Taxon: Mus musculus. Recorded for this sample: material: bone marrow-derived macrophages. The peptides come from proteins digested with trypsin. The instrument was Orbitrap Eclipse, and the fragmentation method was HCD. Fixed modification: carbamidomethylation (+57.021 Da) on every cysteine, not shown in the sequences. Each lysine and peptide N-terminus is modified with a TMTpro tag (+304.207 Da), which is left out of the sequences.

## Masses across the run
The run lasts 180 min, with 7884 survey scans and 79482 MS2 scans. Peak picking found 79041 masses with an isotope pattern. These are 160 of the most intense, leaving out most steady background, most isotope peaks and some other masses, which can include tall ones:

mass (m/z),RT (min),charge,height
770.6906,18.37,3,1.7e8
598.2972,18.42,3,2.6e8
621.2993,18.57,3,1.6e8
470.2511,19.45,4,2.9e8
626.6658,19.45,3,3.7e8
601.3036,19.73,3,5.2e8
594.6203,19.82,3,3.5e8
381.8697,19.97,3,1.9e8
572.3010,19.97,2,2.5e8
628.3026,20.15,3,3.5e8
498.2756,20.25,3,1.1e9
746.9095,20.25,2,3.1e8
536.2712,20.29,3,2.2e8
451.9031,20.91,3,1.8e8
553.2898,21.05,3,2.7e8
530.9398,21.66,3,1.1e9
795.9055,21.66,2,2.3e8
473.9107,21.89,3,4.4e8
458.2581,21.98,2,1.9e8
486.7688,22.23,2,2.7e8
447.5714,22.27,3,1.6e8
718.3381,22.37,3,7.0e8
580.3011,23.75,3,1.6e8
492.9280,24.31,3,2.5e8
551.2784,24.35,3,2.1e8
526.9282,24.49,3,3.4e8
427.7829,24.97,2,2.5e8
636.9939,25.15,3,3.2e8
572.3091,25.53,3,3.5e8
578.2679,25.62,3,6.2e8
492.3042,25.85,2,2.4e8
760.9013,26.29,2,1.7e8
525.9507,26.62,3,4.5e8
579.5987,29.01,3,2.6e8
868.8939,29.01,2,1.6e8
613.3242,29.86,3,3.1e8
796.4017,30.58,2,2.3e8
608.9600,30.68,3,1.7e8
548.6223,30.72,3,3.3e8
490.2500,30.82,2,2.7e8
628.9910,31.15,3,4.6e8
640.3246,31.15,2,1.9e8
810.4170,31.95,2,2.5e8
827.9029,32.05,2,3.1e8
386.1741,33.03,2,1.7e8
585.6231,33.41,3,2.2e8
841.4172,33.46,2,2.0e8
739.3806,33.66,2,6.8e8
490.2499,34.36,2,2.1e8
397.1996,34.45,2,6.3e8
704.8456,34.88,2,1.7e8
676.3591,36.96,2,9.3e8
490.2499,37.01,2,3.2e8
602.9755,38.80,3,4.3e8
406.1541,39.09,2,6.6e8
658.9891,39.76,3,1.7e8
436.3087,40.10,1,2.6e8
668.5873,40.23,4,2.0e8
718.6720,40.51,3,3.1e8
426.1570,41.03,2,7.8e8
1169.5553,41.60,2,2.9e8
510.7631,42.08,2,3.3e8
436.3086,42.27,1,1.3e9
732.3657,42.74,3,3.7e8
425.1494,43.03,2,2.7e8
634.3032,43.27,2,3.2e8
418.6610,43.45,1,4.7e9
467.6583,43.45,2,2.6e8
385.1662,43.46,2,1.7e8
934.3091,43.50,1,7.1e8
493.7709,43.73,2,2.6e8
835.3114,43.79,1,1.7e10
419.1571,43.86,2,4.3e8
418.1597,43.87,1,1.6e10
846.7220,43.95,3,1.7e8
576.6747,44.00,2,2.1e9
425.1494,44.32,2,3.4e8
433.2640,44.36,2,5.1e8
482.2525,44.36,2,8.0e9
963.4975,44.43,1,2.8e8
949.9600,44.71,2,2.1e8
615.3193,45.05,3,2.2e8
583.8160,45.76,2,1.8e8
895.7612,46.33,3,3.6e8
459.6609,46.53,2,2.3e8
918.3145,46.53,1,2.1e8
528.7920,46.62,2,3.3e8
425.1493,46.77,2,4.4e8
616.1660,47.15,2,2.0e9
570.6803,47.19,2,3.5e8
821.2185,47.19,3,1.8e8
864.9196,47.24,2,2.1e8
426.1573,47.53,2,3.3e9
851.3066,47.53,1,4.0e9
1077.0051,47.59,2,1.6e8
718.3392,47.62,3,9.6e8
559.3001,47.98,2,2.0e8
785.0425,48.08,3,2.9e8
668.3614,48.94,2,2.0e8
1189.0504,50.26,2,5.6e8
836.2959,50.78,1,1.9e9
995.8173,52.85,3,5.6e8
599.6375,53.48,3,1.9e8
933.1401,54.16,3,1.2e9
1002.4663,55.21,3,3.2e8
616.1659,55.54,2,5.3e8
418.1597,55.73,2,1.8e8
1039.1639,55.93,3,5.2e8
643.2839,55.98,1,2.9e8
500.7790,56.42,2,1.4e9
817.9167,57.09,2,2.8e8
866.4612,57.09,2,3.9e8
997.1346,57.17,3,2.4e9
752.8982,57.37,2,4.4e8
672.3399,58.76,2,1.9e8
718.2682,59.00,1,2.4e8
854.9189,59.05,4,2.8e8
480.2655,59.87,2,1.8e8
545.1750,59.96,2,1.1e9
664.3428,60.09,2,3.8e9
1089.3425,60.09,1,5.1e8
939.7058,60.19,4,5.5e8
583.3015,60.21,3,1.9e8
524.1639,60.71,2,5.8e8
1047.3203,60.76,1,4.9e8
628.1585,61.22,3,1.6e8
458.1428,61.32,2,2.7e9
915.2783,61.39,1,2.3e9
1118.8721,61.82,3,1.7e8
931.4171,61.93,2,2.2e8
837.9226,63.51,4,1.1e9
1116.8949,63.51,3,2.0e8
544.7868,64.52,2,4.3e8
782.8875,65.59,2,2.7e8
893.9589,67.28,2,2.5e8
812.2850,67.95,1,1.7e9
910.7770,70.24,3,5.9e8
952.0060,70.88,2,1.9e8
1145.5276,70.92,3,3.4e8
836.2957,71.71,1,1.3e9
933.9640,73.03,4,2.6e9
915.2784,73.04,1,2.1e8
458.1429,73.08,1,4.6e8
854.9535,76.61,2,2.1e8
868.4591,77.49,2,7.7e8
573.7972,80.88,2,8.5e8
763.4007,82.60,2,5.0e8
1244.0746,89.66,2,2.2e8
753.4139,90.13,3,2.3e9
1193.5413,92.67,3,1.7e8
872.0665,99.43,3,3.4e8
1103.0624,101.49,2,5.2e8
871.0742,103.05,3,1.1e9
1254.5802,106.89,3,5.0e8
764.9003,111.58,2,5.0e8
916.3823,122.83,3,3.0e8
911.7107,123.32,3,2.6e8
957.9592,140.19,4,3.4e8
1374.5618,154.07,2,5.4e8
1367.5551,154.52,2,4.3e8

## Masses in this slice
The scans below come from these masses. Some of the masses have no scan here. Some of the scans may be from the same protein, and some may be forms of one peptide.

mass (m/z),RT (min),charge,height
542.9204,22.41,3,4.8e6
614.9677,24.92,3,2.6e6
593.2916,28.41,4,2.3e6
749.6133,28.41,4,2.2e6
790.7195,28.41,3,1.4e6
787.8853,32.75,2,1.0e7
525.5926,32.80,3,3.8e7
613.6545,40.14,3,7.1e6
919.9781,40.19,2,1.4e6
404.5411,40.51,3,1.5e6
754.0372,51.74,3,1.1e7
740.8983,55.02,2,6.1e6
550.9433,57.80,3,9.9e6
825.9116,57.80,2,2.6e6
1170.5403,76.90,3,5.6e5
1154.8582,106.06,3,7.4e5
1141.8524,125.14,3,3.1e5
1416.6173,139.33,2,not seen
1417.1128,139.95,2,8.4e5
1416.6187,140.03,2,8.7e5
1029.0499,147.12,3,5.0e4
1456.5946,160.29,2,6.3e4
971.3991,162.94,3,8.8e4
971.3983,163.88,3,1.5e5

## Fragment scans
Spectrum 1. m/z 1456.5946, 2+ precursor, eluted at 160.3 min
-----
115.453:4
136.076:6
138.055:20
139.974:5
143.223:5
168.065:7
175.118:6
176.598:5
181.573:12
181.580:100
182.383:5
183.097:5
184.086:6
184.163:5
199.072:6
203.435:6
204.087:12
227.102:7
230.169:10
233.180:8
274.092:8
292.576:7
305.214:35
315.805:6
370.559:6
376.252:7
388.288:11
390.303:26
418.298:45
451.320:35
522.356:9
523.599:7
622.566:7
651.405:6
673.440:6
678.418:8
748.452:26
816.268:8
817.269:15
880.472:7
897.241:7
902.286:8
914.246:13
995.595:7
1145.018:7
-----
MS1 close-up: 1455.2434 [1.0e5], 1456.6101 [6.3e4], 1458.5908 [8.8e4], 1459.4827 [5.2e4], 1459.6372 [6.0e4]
Matched peaks:
* 136.076 = immonium Y
* 305.214 = whole tag
* 390.303 = a1
* 418.298 = b1
* 451.320 = y1
* 522.356 = y2
* 651.405 = y3
* 678.418 = b3
* 748.452 = y4
* 880.472 = b5
Putative IDs:
1) LPYSDGY(+79.97)S(+79.97)DASDDS(+79.97)FPEAK - 25%
2) LPYSDGY(+79.97)S(+79.97)DAS(+79.97)DDSFPEAK - 25%
3) LPYSDGYS(+79.97)DAS(+79.97)DDS(+79.97)FPEAK - 15%
4) LPYSDGY(+79.97)SDAS(+79.97)DDS(+79.97)FPEAK - 15%
The peaks do not settle the modification site.

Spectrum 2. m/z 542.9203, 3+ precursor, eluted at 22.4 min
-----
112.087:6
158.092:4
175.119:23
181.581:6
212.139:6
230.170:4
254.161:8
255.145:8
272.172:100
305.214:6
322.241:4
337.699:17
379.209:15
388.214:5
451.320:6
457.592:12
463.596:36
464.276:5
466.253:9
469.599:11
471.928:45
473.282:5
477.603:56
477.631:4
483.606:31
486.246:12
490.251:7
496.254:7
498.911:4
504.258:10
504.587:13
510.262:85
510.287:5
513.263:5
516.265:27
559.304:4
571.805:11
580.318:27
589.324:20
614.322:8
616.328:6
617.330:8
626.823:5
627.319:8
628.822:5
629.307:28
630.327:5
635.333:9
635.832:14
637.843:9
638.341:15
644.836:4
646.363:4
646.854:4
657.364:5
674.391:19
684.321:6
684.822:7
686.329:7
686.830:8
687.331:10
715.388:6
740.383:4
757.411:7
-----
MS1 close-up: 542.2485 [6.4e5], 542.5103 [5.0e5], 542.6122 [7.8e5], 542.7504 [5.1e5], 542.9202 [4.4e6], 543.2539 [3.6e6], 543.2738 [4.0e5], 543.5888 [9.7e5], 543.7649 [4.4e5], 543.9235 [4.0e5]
Matched peaks:
* 112.087 = immonium R-17
* 158.092 = y1-17
* 175.119 = y1
* 254.161 = y2-18
* 255.145 = y2-17
* 272.172 = y2
* 305.214 = whole tag
* 337.699 = b4-98(2+)
* 379.209 = y6-98(2+)
* 464.276 = b6-98(2+)
* 504.258 = y4-98
* 510.262 = precursor-98(3+)
* 513.263 = b6(2+)
* 629.307 = b8-98(2+)
* 674.391 = b4-98
* 757.411 = y6-98
Putative IDs:
1) SRGS(+79.97)PRYS(+79.97)PR - 70%
2) S(+79.97)RGSPRYS(+79.97)PR - 20%
The peaks do not settle the modification site.

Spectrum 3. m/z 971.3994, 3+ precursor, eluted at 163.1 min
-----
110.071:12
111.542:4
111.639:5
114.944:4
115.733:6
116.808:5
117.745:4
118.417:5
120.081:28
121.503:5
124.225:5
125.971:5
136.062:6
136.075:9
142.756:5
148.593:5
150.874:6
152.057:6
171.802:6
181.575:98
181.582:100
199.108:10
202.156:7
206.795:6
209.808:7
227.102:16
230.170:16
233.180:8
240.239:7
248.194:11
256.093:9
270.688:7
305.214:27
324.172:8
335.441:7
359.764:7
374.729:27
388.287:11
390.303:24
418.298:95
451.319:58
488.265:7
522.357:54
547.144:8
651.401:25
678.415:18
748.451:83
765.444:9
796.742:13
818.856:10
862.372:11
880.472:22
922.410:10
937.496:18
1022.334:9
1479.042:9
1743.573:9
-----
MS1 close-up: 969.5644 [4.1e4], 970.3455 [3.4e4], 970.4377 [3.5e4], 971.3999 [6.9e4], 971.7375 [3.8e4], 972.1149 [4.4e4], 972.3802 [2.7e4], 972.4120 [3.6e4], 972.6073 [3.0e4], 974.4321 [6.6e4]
Matched peaks:
* 120.081 = immonium F
* 136.075 = immonium Y
* 199.108 = int(PE-28)
* 227.102 = int(PE)
* 305.214 = whole tag
* 374.729 = y4(2+)
* 390.303 = a1
* 418.298 = b1
* 451.319 = y1
* 522.357 = y2
* 651.401 = y3
* 678.415 = b3
* 748.451 = y4
* 765.444 = b4
* 880.472 = b5
* 937.496 = b6
Putative IDs:
1) LPYSDGYS(+79.97)DAS(+79.97)DDS(+79.97)FPEAK - 35%
2) LPYSDGY(+79.97)S(+79.97)DAS(+79.97)DDSFPEAK - 30%
3) LPYSDGY(+79.97)SDAS(+79.97)DDS(+79.97)FPEAK - 15%
4) LPYSDGY(+79.97)S(+79.97)DASDDS(+79.97)FPEAK - 15%
The peaks do not settle the modification site.

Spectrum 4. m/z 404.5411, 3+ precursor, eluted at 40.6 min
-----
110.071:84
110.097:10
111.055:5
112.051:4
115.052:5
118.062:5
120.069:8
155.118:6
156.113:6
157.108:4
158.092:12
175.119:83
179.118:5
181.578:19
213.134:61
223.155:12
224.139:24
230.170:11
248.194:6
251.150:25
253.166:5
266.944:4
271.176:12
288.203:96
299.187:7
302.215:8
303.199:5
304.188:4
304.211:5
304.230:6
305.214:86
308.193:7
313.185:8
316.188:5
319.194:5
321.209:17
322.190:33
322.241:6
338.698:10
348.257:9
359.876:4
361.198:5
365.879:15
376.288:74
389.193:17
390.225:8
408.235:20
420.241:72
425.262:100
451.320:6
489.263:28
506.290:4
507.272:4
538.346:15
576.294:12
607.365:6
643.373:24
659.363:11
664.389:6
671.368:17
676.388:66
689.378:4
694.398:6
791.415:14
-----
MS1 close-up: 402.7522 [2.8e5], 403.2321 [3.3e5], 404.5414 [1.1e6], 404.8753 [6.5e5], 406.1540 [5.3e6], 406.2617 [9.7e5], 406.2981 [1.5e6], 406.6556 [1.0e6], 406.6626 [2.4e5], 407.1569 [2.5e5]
Matched peaks:
* 110.071 = immonium H
* 157.108 = y1-18
* 158.092 = y1-17
* 175.119 = y1
* 213.134 = y3(2+)
* 223.155 = int(LH-28)
* 251.150 = int(LH)
* 271.176 = y2-17
* 288.203 = y2
* 304.188 = y5-98(2+)
* 305.214 = whole tag
* 408.235 = y3-17
* 420.241 = b1
* 425.262 = y3
* 489.263 = b2-18
* 507.272 = b2
* 538.346 = y4
* 576.294 = b3-98
* 607.365 = y5-98
* 689.378 = b4-98
* 694.398 = y6-98
Putative IDs:
1) DSS(+79.97)LHLR - 95%

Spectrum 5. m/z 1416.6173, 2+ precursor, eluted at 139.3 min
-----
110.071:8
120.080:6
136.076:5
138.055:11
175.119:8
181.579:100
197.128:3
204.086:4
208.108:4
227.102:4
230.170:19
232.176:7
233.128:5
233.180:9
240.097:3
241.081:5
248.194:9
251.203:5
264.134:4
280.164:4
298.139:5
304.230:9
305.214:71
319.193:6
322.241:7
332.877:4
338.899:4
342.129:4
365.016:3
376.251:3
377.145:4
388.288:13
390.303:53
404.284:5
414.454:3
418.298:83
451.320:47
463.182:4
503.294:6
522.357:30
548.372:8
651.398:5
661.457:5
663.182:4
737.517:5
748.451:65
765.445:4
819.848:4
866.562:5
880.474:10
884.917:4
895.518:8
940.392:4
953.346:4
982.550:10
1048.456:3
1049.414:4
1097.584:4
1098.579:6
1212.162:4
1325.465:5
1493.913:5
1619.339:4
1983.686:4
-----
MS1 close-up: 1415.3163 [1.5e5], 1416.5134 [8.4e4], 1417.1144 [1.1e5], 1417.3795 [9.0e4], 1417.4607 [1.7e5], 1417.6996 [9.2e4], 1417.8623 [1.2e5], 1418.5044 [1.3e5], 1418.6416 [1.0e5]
Matched peaks:
* 120.080 = immonium F
* 136.076 = immonium Y
* 227.102 = int(PE)
* 298.139 = int(PEA)
* 305.214 = whole tag
* 390.303 = a1
* 418.298 = b1
* 451.320 = y1
* 463.182 = int(PYSD)
* 522.357 = y2
* 651.398 = y3
* 748.451 = y4
* 765.445 = b4
* 880.474 = b5
* 895.518 = y5
* 982.550 = y6
* 1097.584 = y7
Putative IDs:
1) LPYSDGY(+79.97)S(+79.97)DASDDSFPEAK - 45%
2) LPYSDGYS(+79.97)DAS(+79.97)DDSFPEAK - 25%
3) LPYSDGY(+79.97)SDAS(+79.97)DDSFPEAK - 25%
The peaks do not settle the modification site.

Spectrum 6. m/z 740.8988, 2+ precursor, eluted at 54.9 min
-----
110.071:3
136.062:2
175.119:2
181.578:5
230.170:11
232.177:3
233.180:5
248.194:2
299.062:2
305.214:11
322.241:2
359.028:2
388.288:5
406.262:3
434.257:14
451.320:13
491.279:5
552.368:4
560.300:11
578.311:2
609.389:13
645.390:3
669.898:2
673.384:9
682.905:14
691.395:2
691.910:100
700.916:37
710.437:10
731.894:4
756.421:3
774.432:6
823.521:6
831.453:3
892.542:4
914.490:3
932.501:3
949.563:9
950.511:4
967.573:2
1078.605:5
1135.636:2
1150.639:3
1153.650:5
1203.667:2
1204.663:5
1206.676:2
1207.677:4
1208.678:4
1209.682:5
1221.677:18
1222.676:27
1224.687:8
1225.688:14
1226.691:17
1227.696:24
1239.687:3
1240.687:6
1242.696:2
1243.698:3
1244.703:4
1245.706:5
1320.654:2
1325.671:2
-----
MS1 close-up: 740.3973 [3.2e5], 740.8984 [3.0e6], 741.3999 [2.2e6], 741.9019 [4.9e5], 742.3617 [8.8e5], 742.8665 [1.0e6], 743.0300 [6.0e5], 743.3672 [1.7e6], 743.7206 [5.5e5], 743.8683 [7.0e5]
Matched peaks:
* 305.214 = whole tag
* 406.262 = a1
* 434.257 = b1
* 451.320 = y1
* 491.279 = b2
* 552.368 = y2
* 560.300 = b3-98
* 609.389 = y3
* 673.384 = b4-98
* 691.910 = precursor-98(2+)
* 710.437 = y4
* 731.894 = precursor-18(2+)
* 774.432 = b5-98
* 823.521 = y5
* 831.453 = b6-98
* 892.542 = y6-98
* 932.501 = b7-98
* 949.563 = y7-98
Putative IDs:
1) EGS(+79.97)LTGTK - 95%

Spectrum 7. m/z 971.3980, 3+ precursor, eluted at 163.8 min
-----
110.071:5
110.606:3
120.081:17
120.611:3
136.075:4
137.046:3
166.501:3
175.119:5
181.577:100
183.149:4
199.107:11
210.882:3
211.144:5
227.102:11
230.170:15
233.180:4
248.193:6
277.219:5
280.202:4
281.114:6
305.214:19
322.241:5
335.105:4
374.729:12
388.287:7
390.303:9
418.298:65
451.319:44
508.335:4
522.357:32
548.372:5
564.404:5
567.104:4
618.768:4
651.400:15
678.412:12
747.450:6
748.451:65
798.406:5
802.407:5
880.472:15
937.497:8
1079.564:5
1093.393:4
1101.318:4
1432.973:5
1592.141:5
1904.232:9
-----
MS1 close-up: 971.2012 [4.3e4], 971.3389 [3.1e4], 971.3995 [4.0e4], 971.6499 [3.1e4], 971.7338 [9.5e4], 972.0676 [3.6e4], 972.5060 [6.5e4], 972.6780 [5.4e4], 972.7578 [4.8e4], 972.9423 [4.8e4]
Matched peaks:
* 120.081 = immonium F
* 136.075 = immonium Y
* 199.107 = int(PE-28)
* 227.102 = int(PE)
* 305.214 = whole tag
* 374.729 = y4(2+)
* 390.303 = a1
* 418.298 = b1
* 451.319 = y1
* 522.357 = y2
* 651.400 = y3
* 678.412 = b3
* 748.451 = y4
* 880.472 = b5
* 937.497 = b6
* 1079.564 = y7-98
Putative IDs:
1) LPYSDGYS(+79.97)DAS(+79.97)DDS(+79.97)FPEAK - 40%
2) LPYSDGY(+79.97)S(+79.97)DASDDS(+79.97)FPEAK - 30%
3) LPYSDGY(+79.97)SDAS(+79.97)DDS(+79.97)FPEAK - 20%
4) LPYSDGY(+79.97)S(+79.97)DAS(+79.97)DDSFPEAK - 5%
The peaks do not settle the modification site.

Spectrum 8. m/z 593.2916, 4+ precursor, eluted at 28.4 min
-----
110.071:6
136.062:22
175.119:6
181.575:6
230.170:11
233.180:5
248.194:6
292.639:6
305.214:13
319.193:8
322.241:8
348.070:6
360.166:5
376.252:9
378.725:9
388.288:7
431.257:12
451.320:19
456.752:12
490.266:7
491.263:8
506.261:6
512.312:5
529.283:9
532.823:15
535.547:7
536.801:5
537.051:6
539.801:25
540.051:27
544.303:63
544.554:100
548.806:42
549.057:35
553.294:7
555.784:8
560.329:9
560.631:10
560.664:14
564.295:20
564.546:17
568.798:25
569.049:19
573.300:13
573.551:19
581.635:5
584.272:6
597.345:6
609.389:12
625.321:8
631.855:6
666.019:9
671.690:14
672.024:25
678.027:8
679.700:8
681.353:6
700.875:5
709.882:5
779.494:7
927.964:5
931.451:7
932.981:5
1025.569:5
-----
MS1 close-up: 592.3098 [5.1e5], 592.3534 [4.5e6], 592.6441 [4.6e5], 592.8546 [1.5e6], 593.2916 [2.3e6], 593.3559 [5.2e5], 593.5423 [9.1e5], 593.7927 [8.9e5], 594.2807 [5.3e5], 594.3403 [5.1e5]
Matched peaks:
* 110.071 = immonium H
* 305.214 = whole tag
* 376.252 = b1
* 378.725 = b4(2+)
* 451.320 = y1
* 456.752 = b6-98(2+)
* 532.823 = y7(2+)
* 568.798 = precursor-98(4+)
* 569.049 = precursor-98(4+) 13C
* 597.345 = y8(2+)
* 609.389 = y3
* 631.855 = y9-98(2+)
* 779.494 = y5
Putative IDs:
1) AHSRSS(+79.97)S(+79.97)EERGLGTK - 70%
2) AHSRS(+79.97)SS(+79.97)EERGLGTK - 15%
The peaks do not settle the modification site.

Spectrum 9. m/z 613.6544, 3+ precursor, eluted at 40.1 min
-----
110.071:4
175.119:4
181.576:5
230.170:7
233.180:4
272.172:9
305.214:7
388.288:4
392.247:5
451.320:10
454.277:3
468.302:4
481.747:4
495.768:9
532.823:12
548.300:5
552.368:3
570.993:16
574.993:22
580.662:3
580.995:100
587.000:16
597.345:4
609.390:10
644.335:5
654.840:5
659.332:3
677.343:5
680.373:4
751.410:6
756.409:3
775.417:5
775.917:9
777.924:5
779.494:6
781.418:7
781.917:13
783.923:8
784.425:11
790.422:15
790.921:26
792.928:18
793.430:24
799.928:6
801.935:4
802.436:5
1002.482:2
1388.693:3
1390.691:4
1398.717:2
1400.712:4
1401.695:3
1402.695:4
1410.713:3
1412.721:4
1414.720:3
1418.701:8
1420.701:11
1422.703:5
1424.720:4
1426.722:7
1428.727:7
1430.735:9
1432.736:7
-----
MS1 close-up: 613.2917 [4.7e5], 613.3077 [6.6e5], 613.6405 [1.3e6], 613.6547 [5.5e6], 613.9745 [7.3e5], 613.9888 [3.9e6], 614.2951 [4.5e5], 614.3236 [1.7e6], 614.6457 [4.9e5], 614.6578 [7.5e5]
Matched peaks:
* 305.214 = whole tag
* 392.247 = b1
* 451.320 = y1
* 468.302 = y6(2+)
* 481.747 = b6-98(2+)
* 532.823 = y7(2+)
* 548.300 = b3-98
* 552.368 = y2
* 580.995 = precursor-98(3+)
* 597.345 = y8(2+)
* 609.390 = y3
* 677.343 = b4-98
* 779.494 = y5
Putative IDs:
1) SSS(+79.97)EERGLGTK - 50%
2) SS(+79.97)SEERGLGTK - 50%
The peaks do not settle the modification site.

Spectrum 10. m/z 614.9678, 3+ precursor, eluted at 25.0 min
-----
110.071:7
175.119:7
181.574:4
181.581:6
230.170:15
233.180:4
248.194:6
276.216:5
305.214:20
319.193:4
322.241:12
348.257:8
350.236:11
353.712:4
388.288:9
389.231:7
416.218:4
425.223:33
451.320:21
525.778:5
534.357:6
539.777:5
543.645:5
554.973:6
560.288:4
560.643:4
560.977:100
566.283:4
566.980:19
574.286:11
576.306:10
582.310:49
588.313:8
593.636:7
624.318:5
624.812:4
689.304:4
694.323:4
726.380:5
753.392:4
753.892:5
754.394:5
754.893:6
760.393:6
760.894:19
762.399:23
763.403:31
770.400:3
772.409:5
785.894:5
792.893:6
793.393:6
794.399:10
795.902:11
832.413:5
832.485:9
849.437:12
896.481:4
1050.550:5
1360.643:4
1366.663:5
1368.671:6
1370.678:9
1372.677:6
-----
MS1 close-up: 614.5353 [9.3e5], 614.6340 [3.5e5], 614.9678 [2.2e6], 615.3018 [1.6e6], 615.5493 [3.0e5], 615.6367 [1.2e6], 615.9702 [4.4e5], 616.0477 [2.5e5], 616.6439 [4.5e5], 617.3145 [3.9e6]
Matched peaks:
* 305.214 = whole tag
* 416.218 = b5-18(2+)
* 425.223 = b5(2+)
* 451.320 = y1
* 534.357 = y2-64
* 539.777 = b8(2+)
* 574.286 = b9-98(2+)
* 582.310 = precursor-98(3+)
* 593.636 = precursor-64(3+)
* 832.413 = b5-17
* 849.437 = b5
* 896.481 = y6-98
Putative IDs:
1) SRGEDTGAS(+79.97)M(+15.99)K - 85%

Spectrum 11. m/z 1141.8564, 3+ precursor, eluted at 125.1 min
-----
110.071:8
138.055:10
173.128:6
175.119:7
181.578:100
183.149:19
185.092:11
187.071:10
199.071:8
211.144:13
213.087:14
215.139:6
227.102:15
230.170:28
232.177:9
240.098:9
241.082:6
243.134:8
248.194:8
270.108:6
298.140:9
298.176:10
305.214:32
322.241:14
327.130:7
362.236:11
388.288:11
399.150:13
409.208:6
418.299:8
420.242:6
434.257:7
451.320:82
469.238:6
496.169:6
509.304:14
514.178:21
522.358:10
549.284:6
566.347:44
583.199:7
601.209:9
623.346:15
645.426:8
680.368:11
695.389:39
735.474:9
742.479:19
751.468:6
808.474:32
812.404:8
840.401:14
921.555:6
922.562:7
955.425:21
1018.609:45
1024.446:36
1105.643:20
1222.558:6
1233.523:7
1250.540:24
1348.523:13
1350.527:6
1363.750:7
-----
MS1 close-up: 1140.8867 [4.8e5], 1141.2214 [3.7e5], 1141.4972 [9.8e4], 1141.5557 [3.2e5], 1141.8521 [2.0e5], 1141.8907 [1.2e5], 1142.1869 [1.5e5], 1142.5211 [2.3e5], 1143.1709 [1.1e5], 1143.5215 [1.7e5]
Matched peaks:
* 183.149 = int(PL-28)
* 185.092 = int(SP)
* 187.071 = int(GE)
* 211.144 = int(PL)
* 213.087 = int(PD)
* 215.139 = int(LE-28)
* 227.102 = int(PE)
* 243.134 = int(LE)
* 270.108 = int(PDG)
* 298.176 = int(SPL)
* 305.214 = whole tag
* 362.236 = b1
* 399.150 = int(EPDG)
* 451.320 = y1
* 509.304 = b2
* 514.178 = int(PDGED)
* 566.347 = y2
* 601.209 = int(PDGEDS)
* 623.346 = b3
* 680.368 = b4
* 695.389 = y3
* 808.474 = y4
* 812.404 = a5
* 840.401 = b5
* 921.555 = y5
* 922.562 = y5 13C
* 955.425 = b6
* 1018.609 = y6
* 1024.446 = b7-98
* 1105.643 = y7
* 1250.540 = b9-98
* 1348.523 = b9
Putative IDs:
1) GFNGCDS(+79.97)PEPDGEDSLEQSPLLEDK - 99%

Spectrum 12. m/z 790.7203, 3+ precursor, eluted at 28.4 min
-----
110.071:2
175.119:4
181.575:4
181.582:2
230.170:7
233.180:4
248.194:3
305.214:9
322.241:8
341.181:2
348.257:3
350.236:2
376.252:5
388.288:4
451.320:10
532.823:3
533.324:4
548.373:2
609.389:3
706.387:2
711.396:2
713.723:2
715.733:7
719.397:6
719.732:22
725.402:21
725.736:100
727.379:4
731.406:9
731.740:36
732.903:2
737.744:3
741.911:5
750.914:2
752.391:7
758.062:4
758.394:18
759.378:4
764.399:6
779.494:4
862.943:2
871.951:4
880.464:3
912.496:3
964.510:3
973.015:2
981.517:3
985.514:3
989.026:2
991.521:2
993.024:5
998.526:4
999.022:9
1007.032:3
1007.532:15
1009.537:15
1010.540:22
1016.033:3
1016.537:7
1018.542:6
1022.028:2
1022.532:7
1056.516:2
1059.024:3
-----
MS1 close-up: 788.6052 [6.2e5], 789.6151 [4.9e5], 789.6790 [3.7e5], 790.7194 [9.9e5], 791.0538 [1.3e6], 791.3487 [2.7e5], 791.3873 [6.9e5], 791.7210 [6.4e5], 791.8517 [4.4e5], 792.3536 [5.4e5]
Matched peaks:
* 110.071 = immonium H
* 305.214 = whole tag
* 348.257 = a1
* 376.252 = b1
* 451.320 = y1
* 532.823 = y7(2+)
* 533.324 = y7(2+) 13C
* 609.389 = y3
* 758.062 = precursor-98(3+)
* 779.494 = y5
* 912.496 = b6-98
Putative IDs:
1) AHS(+79.97)RSSS(+79.97)EERGLGTK - 30%
2) AHSRS(+79.97)SS(+79.97)EERGLGTK - 25%
3) AHSRSS(+79.97)S(+79.97)EERGLGTK - 25%
The peaks do not settle the modification site.

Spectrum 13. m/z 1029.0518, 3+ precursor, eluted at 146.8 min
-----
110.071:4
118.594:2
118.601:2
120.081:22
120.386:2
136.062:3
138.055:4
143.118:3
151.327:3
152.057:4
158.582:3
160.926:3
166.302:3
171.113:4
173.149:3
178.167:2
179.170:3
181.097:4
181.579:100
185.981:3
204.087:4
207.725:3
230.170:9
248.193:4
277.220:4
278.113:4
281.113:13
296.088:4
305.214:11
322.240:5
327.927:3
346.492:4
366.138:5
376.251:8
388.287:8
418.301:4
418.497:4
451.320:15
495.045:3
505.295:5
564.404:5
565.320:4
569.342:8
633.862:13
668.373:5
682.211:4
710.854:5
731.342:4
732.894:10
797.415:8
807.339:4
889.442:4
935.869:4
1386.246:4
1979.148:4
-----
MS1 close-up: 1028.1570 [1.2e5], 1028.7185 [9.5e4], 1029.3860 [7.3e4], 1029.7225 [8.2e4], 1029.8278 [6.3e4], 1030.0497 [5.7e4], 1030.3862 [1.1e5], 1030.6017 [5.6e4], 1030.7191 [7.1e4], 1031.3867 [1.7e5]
Matched peaks: none
Putative IDs: unassigned

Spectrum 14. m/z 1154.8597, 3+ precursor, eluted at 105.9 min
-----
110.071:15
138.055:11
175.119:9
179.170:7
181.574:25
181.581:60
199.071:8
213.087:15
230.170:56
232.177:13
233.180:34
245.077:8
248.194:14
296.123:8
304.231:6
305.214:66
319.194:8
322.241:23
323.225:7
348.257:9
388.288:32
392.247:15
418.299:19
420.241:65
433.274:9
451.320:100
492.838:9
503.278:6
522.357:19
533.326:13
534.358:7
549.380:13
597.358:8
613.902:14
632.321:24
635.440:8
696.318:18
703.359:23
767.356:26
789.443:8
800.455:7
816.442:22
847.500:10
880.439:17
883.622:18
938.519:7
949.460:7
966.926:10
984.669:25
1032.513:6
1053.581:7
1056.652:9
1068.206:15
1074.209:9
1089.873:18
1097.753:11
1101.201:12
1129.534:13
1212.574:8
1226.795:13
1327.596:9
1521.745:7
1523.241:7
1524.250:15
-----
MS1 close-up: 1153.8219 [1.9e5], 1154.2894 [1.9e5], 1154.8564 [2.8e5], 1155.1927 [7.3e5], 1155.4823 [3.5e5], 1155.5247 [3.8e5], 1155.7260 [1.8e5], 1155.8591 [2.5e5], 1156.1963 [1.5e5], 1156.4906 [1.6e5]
Matched peaks:
* 305.214 = whole tag
* 392.247 = a1
* 420.241 = b1
* 451.320 = y1
* 492.838 = y3(2+)
* 503.278 = b2-64
* 549.380 = y4(2+)
* 613.902 = y5(2+)
* 632.321 = b3-64
* 696.318 = b3
* 703.359 = b4-64
* 767.356 = b4
* 800.455 = y8(2+)
* 816.442 = b5-64
* 880.439 = b5
* 883.622 = y2
* 938.519 = y10(2+)
* 949.460 = b6-98
* 984.669 = y3
* 1097.753 = y4
* 1226.795 = y5
Putative IDs:
1) DM(+15.99)EAIS(+79.97)EDT(+79.97)DFEEEDEITKK - 99%

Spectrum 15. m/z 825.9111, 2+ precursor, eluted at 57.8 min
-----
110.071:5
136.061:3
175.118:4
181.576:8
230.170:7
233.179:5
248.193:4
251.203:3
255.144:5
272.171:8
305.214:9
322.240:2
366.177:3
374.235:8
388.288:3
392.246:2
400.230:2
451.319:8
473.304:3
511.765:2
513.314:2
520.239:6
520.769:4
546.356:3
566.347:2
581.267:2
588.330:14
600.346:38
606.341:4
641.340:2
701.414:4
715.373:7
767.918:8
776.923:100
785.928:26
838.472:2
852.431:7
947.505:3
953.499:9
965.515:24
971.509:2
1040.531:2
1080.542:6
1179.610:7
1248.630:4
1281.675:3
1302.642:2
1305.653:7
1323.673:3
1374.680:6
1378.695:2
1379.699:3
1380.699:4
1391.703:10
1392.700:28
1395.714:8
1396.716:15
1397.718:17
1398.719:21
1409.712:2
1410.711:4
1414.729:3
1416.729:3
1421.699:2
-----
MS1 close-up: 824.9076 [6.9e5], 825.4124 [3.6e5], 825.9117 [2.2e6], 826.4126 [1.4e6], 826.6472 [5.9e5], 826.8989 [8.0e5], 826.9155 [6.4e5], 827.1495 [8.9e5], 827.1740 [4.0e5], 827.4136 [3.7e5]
Matched peaks:
* 110.071 = immonium H
* 175.118 = y1
* 255.144 = y2-17
* 272.171 = y2
* 305.214 = whole tag
* 366.177 = int(DIH)
* 400.230 = y3
* 473.304 = b2-98
* 513.314 = y4
* 520.769 = b7-98(2+)
* 588.330 = b3-98
* 600.346 = y5
* 641.340 = b9-98(2+)
* 701.414 = b4-98
* 715.373 = y6
* 776.923 = precursor-98(2+)
* 838.472 = b5-98
* 852.431 = y7
* 947.505 = y8-18
* 953.499 = b6-98
* 965.515 = y8
* 1040.531 = b7-98
* 1080.542 = y9
* 1179.610 = y10
* 1281.675 = b9-98
Putative IDs:
1) S(+79.97)VDIHDSIQPR - 99%

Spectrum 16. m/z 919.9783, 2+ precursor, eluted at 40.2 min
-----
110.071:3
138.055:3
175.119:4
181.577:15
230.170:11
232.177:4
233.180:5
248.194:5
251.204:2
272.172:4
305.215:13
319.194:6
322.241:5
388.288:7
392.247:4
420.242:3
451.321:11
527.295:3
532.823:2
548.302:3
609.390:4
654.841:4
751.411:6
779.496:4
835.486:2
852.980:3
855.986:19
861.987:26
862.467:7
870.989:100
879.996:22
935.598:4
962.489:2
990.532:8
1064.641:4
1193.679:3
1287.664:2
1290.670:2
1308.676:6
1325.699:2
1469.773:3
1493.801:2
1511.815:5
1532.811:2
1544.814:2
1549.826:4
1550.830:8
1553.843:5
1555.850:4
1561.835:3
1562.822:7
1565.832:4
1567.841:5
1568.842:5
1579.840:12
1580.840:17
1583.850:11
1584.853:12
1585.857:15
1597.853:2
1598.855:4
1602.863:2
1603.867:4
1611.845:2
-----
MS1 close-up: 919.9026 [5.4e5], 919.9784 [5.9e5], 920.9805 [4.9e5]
Matched peaks:
* 305.215 = whole tag
* 392.247 = b1
* 451.321 = y1
* 532.823 = y7(2+)
* 548.302 = b3-98
* 609.390 = y3
* 779.496 = y5
* 870.989 = precursor-98(2+)
* 935.598 = y6
* 962.489 = b6-98
* 1064.641 = y7
* 1193.679 = y8
* 1290.670 = b10-98
Putative IDs:
1) SS(+79.97)SEERGLGTK - 65%
2) SSS(+79.97)EERGLGTK - 35%
The peaks do not settle the modification site.

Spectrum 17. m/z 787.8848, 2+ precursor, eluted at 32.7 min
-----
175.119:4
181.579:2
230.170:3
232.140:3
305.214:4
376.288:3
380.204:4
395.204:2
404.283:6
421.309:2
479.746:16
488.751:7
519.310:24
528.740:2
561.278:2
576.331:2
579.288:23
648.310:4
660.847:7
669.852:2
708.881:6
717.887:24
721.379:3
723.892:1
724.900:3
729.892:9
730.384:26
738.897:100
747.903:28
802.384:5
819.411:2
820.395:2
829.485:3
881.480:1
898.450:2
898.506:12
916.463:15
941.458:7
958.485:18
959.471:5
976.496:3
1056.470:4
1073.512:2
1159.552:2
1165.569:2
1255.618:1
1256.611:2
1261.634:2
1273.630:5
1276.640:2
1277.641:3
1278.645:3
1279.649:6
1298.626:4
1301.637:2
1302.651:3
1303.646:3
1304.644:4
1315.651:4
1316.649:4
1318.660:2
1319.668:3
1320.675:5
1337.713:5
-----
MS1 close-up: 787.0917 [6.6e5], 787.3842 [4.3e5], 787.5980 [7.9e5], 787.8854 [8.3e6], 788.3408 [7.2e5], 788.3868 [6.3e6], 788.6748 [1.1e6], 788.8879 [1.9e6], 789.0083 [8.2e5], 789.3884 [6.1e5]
Matched peaks:
* 175.119 = y1
* 232.140 = y2
* 305.214 = whole tag
* 376.288 = a1
* 395.204 = y3
* 404.283 = b1
* 479.746 = y9-98(2+)
* 519.310 = b2
* 561.278 = y5-18
* 576.331 = b3
* 579.288 = y5
* 648.310 = y6-98
* 738.897 = precursor-98(2+)
* 829.485 = b5
* 898.506 = b6-98
* 958.485 = y9-98
* 1056.470 = y9
* 1073.512 = y10-98
Putative IDs:
1) VDGPRS(+79.97)PSYGR - 99%

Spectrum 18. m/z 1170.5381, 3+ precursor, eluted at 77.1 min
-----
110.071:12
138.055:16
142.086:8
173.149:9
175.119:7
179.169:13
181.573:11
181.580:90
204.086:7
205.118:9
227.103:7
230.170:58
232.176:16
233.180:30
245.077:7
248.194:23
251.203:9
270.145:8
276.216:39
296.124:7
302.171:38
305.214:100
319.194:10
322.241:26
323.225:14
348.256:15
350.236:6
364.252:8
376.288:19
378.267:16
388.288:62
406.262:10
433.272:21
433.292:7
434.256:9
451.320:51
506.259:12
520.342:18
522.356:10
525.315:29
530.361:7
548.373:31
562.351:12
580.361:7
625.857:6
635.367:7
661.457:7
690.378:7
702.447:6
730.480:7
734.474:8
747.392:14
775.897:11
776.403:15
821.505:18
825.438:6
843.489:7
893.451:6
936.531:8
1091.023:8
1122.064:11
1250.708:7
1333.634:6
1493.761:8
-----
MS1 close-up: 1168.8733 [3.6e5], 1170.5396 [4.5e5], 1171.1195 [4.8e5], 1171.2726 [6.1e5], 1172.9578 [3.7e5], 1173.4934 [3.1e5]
Matched peaks:
* 305.214 = whole tag
* 319.194 = y3(2+)
* 451.320 = y1
* 522.356 = y2
* 525.315 = y7(2+)
* 821.505 = y5
* 936.531 = y6
Putative IDs:
1) S(+79.97)PFQS(+79.97)NPS(+79.97)PEM(+15.99)VS(+79.97)KLDLADAK - 25%

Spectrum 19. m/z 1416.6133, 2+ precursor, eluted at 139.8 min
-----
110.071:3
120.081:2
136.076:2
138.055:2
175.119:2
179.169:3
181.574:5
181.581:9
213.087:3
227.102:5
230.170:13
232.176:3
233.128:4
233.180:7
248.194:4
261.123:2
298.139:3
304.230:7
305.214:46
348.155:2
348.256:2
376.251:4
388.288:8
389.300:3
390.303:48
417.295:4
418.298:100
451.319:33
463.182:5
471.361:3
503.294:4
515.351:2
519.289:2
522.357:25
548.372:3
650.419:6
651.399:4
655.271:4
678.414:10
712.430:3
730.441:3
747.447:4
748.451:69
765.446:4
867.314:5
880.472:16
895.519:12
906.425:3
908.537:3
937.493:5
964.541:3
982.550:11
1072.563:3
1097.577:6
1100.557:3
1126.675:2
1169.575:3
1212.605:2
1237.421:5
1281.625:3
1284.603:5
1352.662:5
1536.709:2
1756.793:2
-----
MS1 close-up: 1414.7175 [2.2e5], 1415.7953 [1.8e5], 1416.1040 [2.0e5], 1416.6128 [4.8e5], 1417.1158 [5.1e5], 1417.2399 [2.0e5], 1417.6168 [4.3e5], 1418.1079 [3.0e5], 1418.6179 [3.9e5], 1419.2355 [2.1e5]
Matched peaks:
* 120.081 = immonium F
* 136.076 = immonium Y
* 227.102 = int(PE)
* 233.128 = int(PY-28)
* 261.123 = int(PY)
* 298.139 = int(PEA)
* 305.214 = whole tag
* 348.155 = int(PYS)
* 390.303 = a1
* 418.298 = b1
* 451.319 = y1
* 463.182 = int(PYSD)
* 515.351 = b2
* 522.357 = y2
* 650.419 = a3
* 651.399 = y3
* 678.414 = b3
* 730.441 = y4-18
* 748.451 = y4
* 765.446 = b4
* 880.472 = b5
* 895.519 = y5
* 937.493 = b6
* 964.541 = y6-18
* 982.550 = y6
* 1072.563 = a7
* 1097.577 = y7
* 1100.557 = b7
* 1169.575 = b8-98
* 1212.605 = y8
* 1281.625 = y9-98
* 1284.603 = b9-98
* 1352.662 = y10-98
Putative IDs:
1) LPYSDGYS(+79.97)DAS(+79.97)DDSFPEAK - 99%

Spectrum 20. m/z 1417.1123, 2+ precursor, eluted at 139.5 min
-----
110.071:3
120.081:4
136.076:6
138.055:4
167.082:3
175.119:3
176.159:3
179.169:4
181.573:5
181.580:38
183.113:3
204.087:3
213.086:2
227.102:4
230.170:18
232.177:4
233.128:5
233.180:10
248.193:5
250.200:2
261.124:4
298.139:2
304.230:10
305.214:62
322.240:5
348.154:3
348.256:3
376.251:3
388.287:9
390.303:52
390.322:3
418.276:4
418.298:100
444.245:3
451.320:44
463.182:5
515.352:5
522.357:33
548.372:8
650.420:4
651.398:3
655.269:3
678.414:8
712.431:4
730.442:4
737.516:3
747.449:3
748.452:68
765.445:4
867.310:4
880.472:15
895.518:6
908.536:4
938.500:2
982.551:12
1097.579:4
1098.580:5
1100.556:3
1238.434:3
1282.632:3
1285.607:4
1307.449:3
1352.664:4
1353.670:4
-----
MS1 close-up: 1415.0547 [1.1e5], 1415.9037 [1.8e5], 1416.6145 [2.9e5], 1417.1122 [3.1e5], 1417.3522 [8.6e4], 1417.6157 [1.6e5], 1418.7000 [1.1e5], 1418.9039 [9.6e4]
Matched peaks:
* 120.081 = immonium F
* 136.076 = immonium Y
* 227.102 = int(PE)
* 233.128 = int(PY-28)
* 261.124 = int(PY)
* 298.139 = int(PEA)
* 305.214 = whole tag
* 348.154 = int(PYS)
* 390.303 = a1
* 418.298 = b1
* 451.320 = y1
* 463.182 = int(PYSD)
* 515.352 = b2
* 522.357 = y2
* 650.420 = a3
* 651.398 = y3
* 678.414 = b3
* 730.442 = y4-18
* 748.452 = y4
* 765.445 = b4
* 880.472 = b5
* 895.518 = y5
* 982.551 = y6
* 1097.579 = y7
* 1098.580 = y7 13C
* 1100.556 = b7
* 1352.664 = y10-98
* 1353.670 = y10-98 13C
Putative IDs:
1) LPYSDGYS(+79.97)DAS(+79.97)DDSFPEAK picked at isotope +1 - 95%

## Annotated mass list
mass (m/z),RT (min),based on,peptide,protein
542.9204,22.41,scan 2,SRGS(+79.97)PRYS(+79.97)PR (site uncertain),Srsf1
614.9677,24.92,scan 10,SRGEDTGAS(+79.97)M(+15.99)K,Nsrp1
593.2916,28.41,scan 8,AHSRSS(+79.97)S(+79.97)EERGLGTK (site uncertain),Nsrp1
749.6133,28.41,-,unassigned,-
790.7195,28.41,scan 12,AHS(+79.97)RSSS(+79.97)EERGLGTK (only a guess),"Nsrp1, if the peptide is right"
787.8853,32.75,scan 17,VDGPRS(+79.97)PSYGR,Srsf1
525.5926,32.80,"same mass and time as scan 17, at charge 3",VDGPRS(+79.97)PSYGR,Srsf1
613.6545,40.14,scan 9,SSS(+79.97)EERGLGTK (site uncertain),Nsrp1
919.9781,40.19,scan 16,SS(+79.97)SEERGLGTK (site uncertain),Nsrp1
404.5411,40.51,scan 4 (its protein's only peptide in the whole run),DSS(+79.97)LHLR,Itpr2 (rests on one peptide)
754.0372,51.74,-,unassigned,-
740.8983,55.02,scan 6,EGS(+79.97)LTGTK,Arfgef1
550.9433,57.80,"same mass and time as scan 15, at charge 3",S(+79.97)VDIHDSIQPR,Arfgef1
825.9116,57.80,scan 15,S(+79.97)VDIHDSIQPR,Arfgef1
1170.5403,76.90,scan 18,S(+79.97)PFQS(+79.97)NPS(+79.97)PEM(+15.99)VS(+79.97)KLDLADAK (only a guess),"Arid4b, if the peptide is right"
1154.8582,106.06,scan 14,DM(+15.99)EAIS(+79.97)EDT(+79.97)DFEEEDEITKK,Arid4b
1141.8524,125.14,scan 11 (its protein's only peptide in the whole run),GFNGCDS(+79.97)PEPDGEDSLEQSPLLEDK,Mef2d (rests on one peptide)
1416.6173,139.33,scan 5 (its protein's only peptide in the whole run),LPYSDGY(+79.97)S(+79.97)DASDDSFPEAK (site uncertain),Ctps2 (rests on one peptide)
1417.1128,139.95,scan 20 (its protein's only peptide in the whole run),LPYSDGYS(+79.97)DAS(+79.97)DDSFPEAK picked at isotope +1,Ctps2 (rests on one peptide)
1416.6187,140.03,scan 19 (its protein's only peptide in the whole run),LPYSDGYS(+79.97)DAS(+79.97)DDSFPEAK,Ctps2 (rests on one peptide)
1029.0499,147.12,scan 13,unassigned,-
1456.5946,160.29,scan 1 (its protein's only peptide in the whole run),LPYSDGY(+79.97)S(+79.97)DASDDS(+79.97)FPEAK (only a guess),"Ctps2, if the peptide is right (rests on one peptide)"
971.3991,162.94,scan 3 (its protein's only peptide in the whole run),LPYSDGYS(+79.97)DAS(+79.97)DDS(+79.97)FPEAK (site uncertain),Ctps2 (rests on one peptide)
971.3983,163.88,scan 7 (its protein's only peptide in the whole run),LPYSDGYS(+79.97)DAS(+79.97)DDS(+79.97)FPEAK (site uncertain),Ctps2 (rests on one peptide)

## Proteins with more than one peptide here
- Scans 2 and 17: 2 peptides of Serine/arginine-rich splicing factor 1 (Srsf1, Q6PDM2). These scans cover residues 194-204 and 231-240 of its 248 residues.
- Scans 6 and 15: 2 peptides of Brefeldin A-inhibited guanine nucleotide-exchange protein 1 (Arfgef1, G3X9K3). These scans cover residues 1074-1081 and 1566-1576 of its 1846 residues.
- Scans 8, 9, 10 and 16: 3 peptides of Nuclear speckle splicing regulatory protein 1 (Nsrp1, Q5NCR9). These scans cover residues 267-277 and 286-300 of its 542 residues. Scan 12 may belong here too.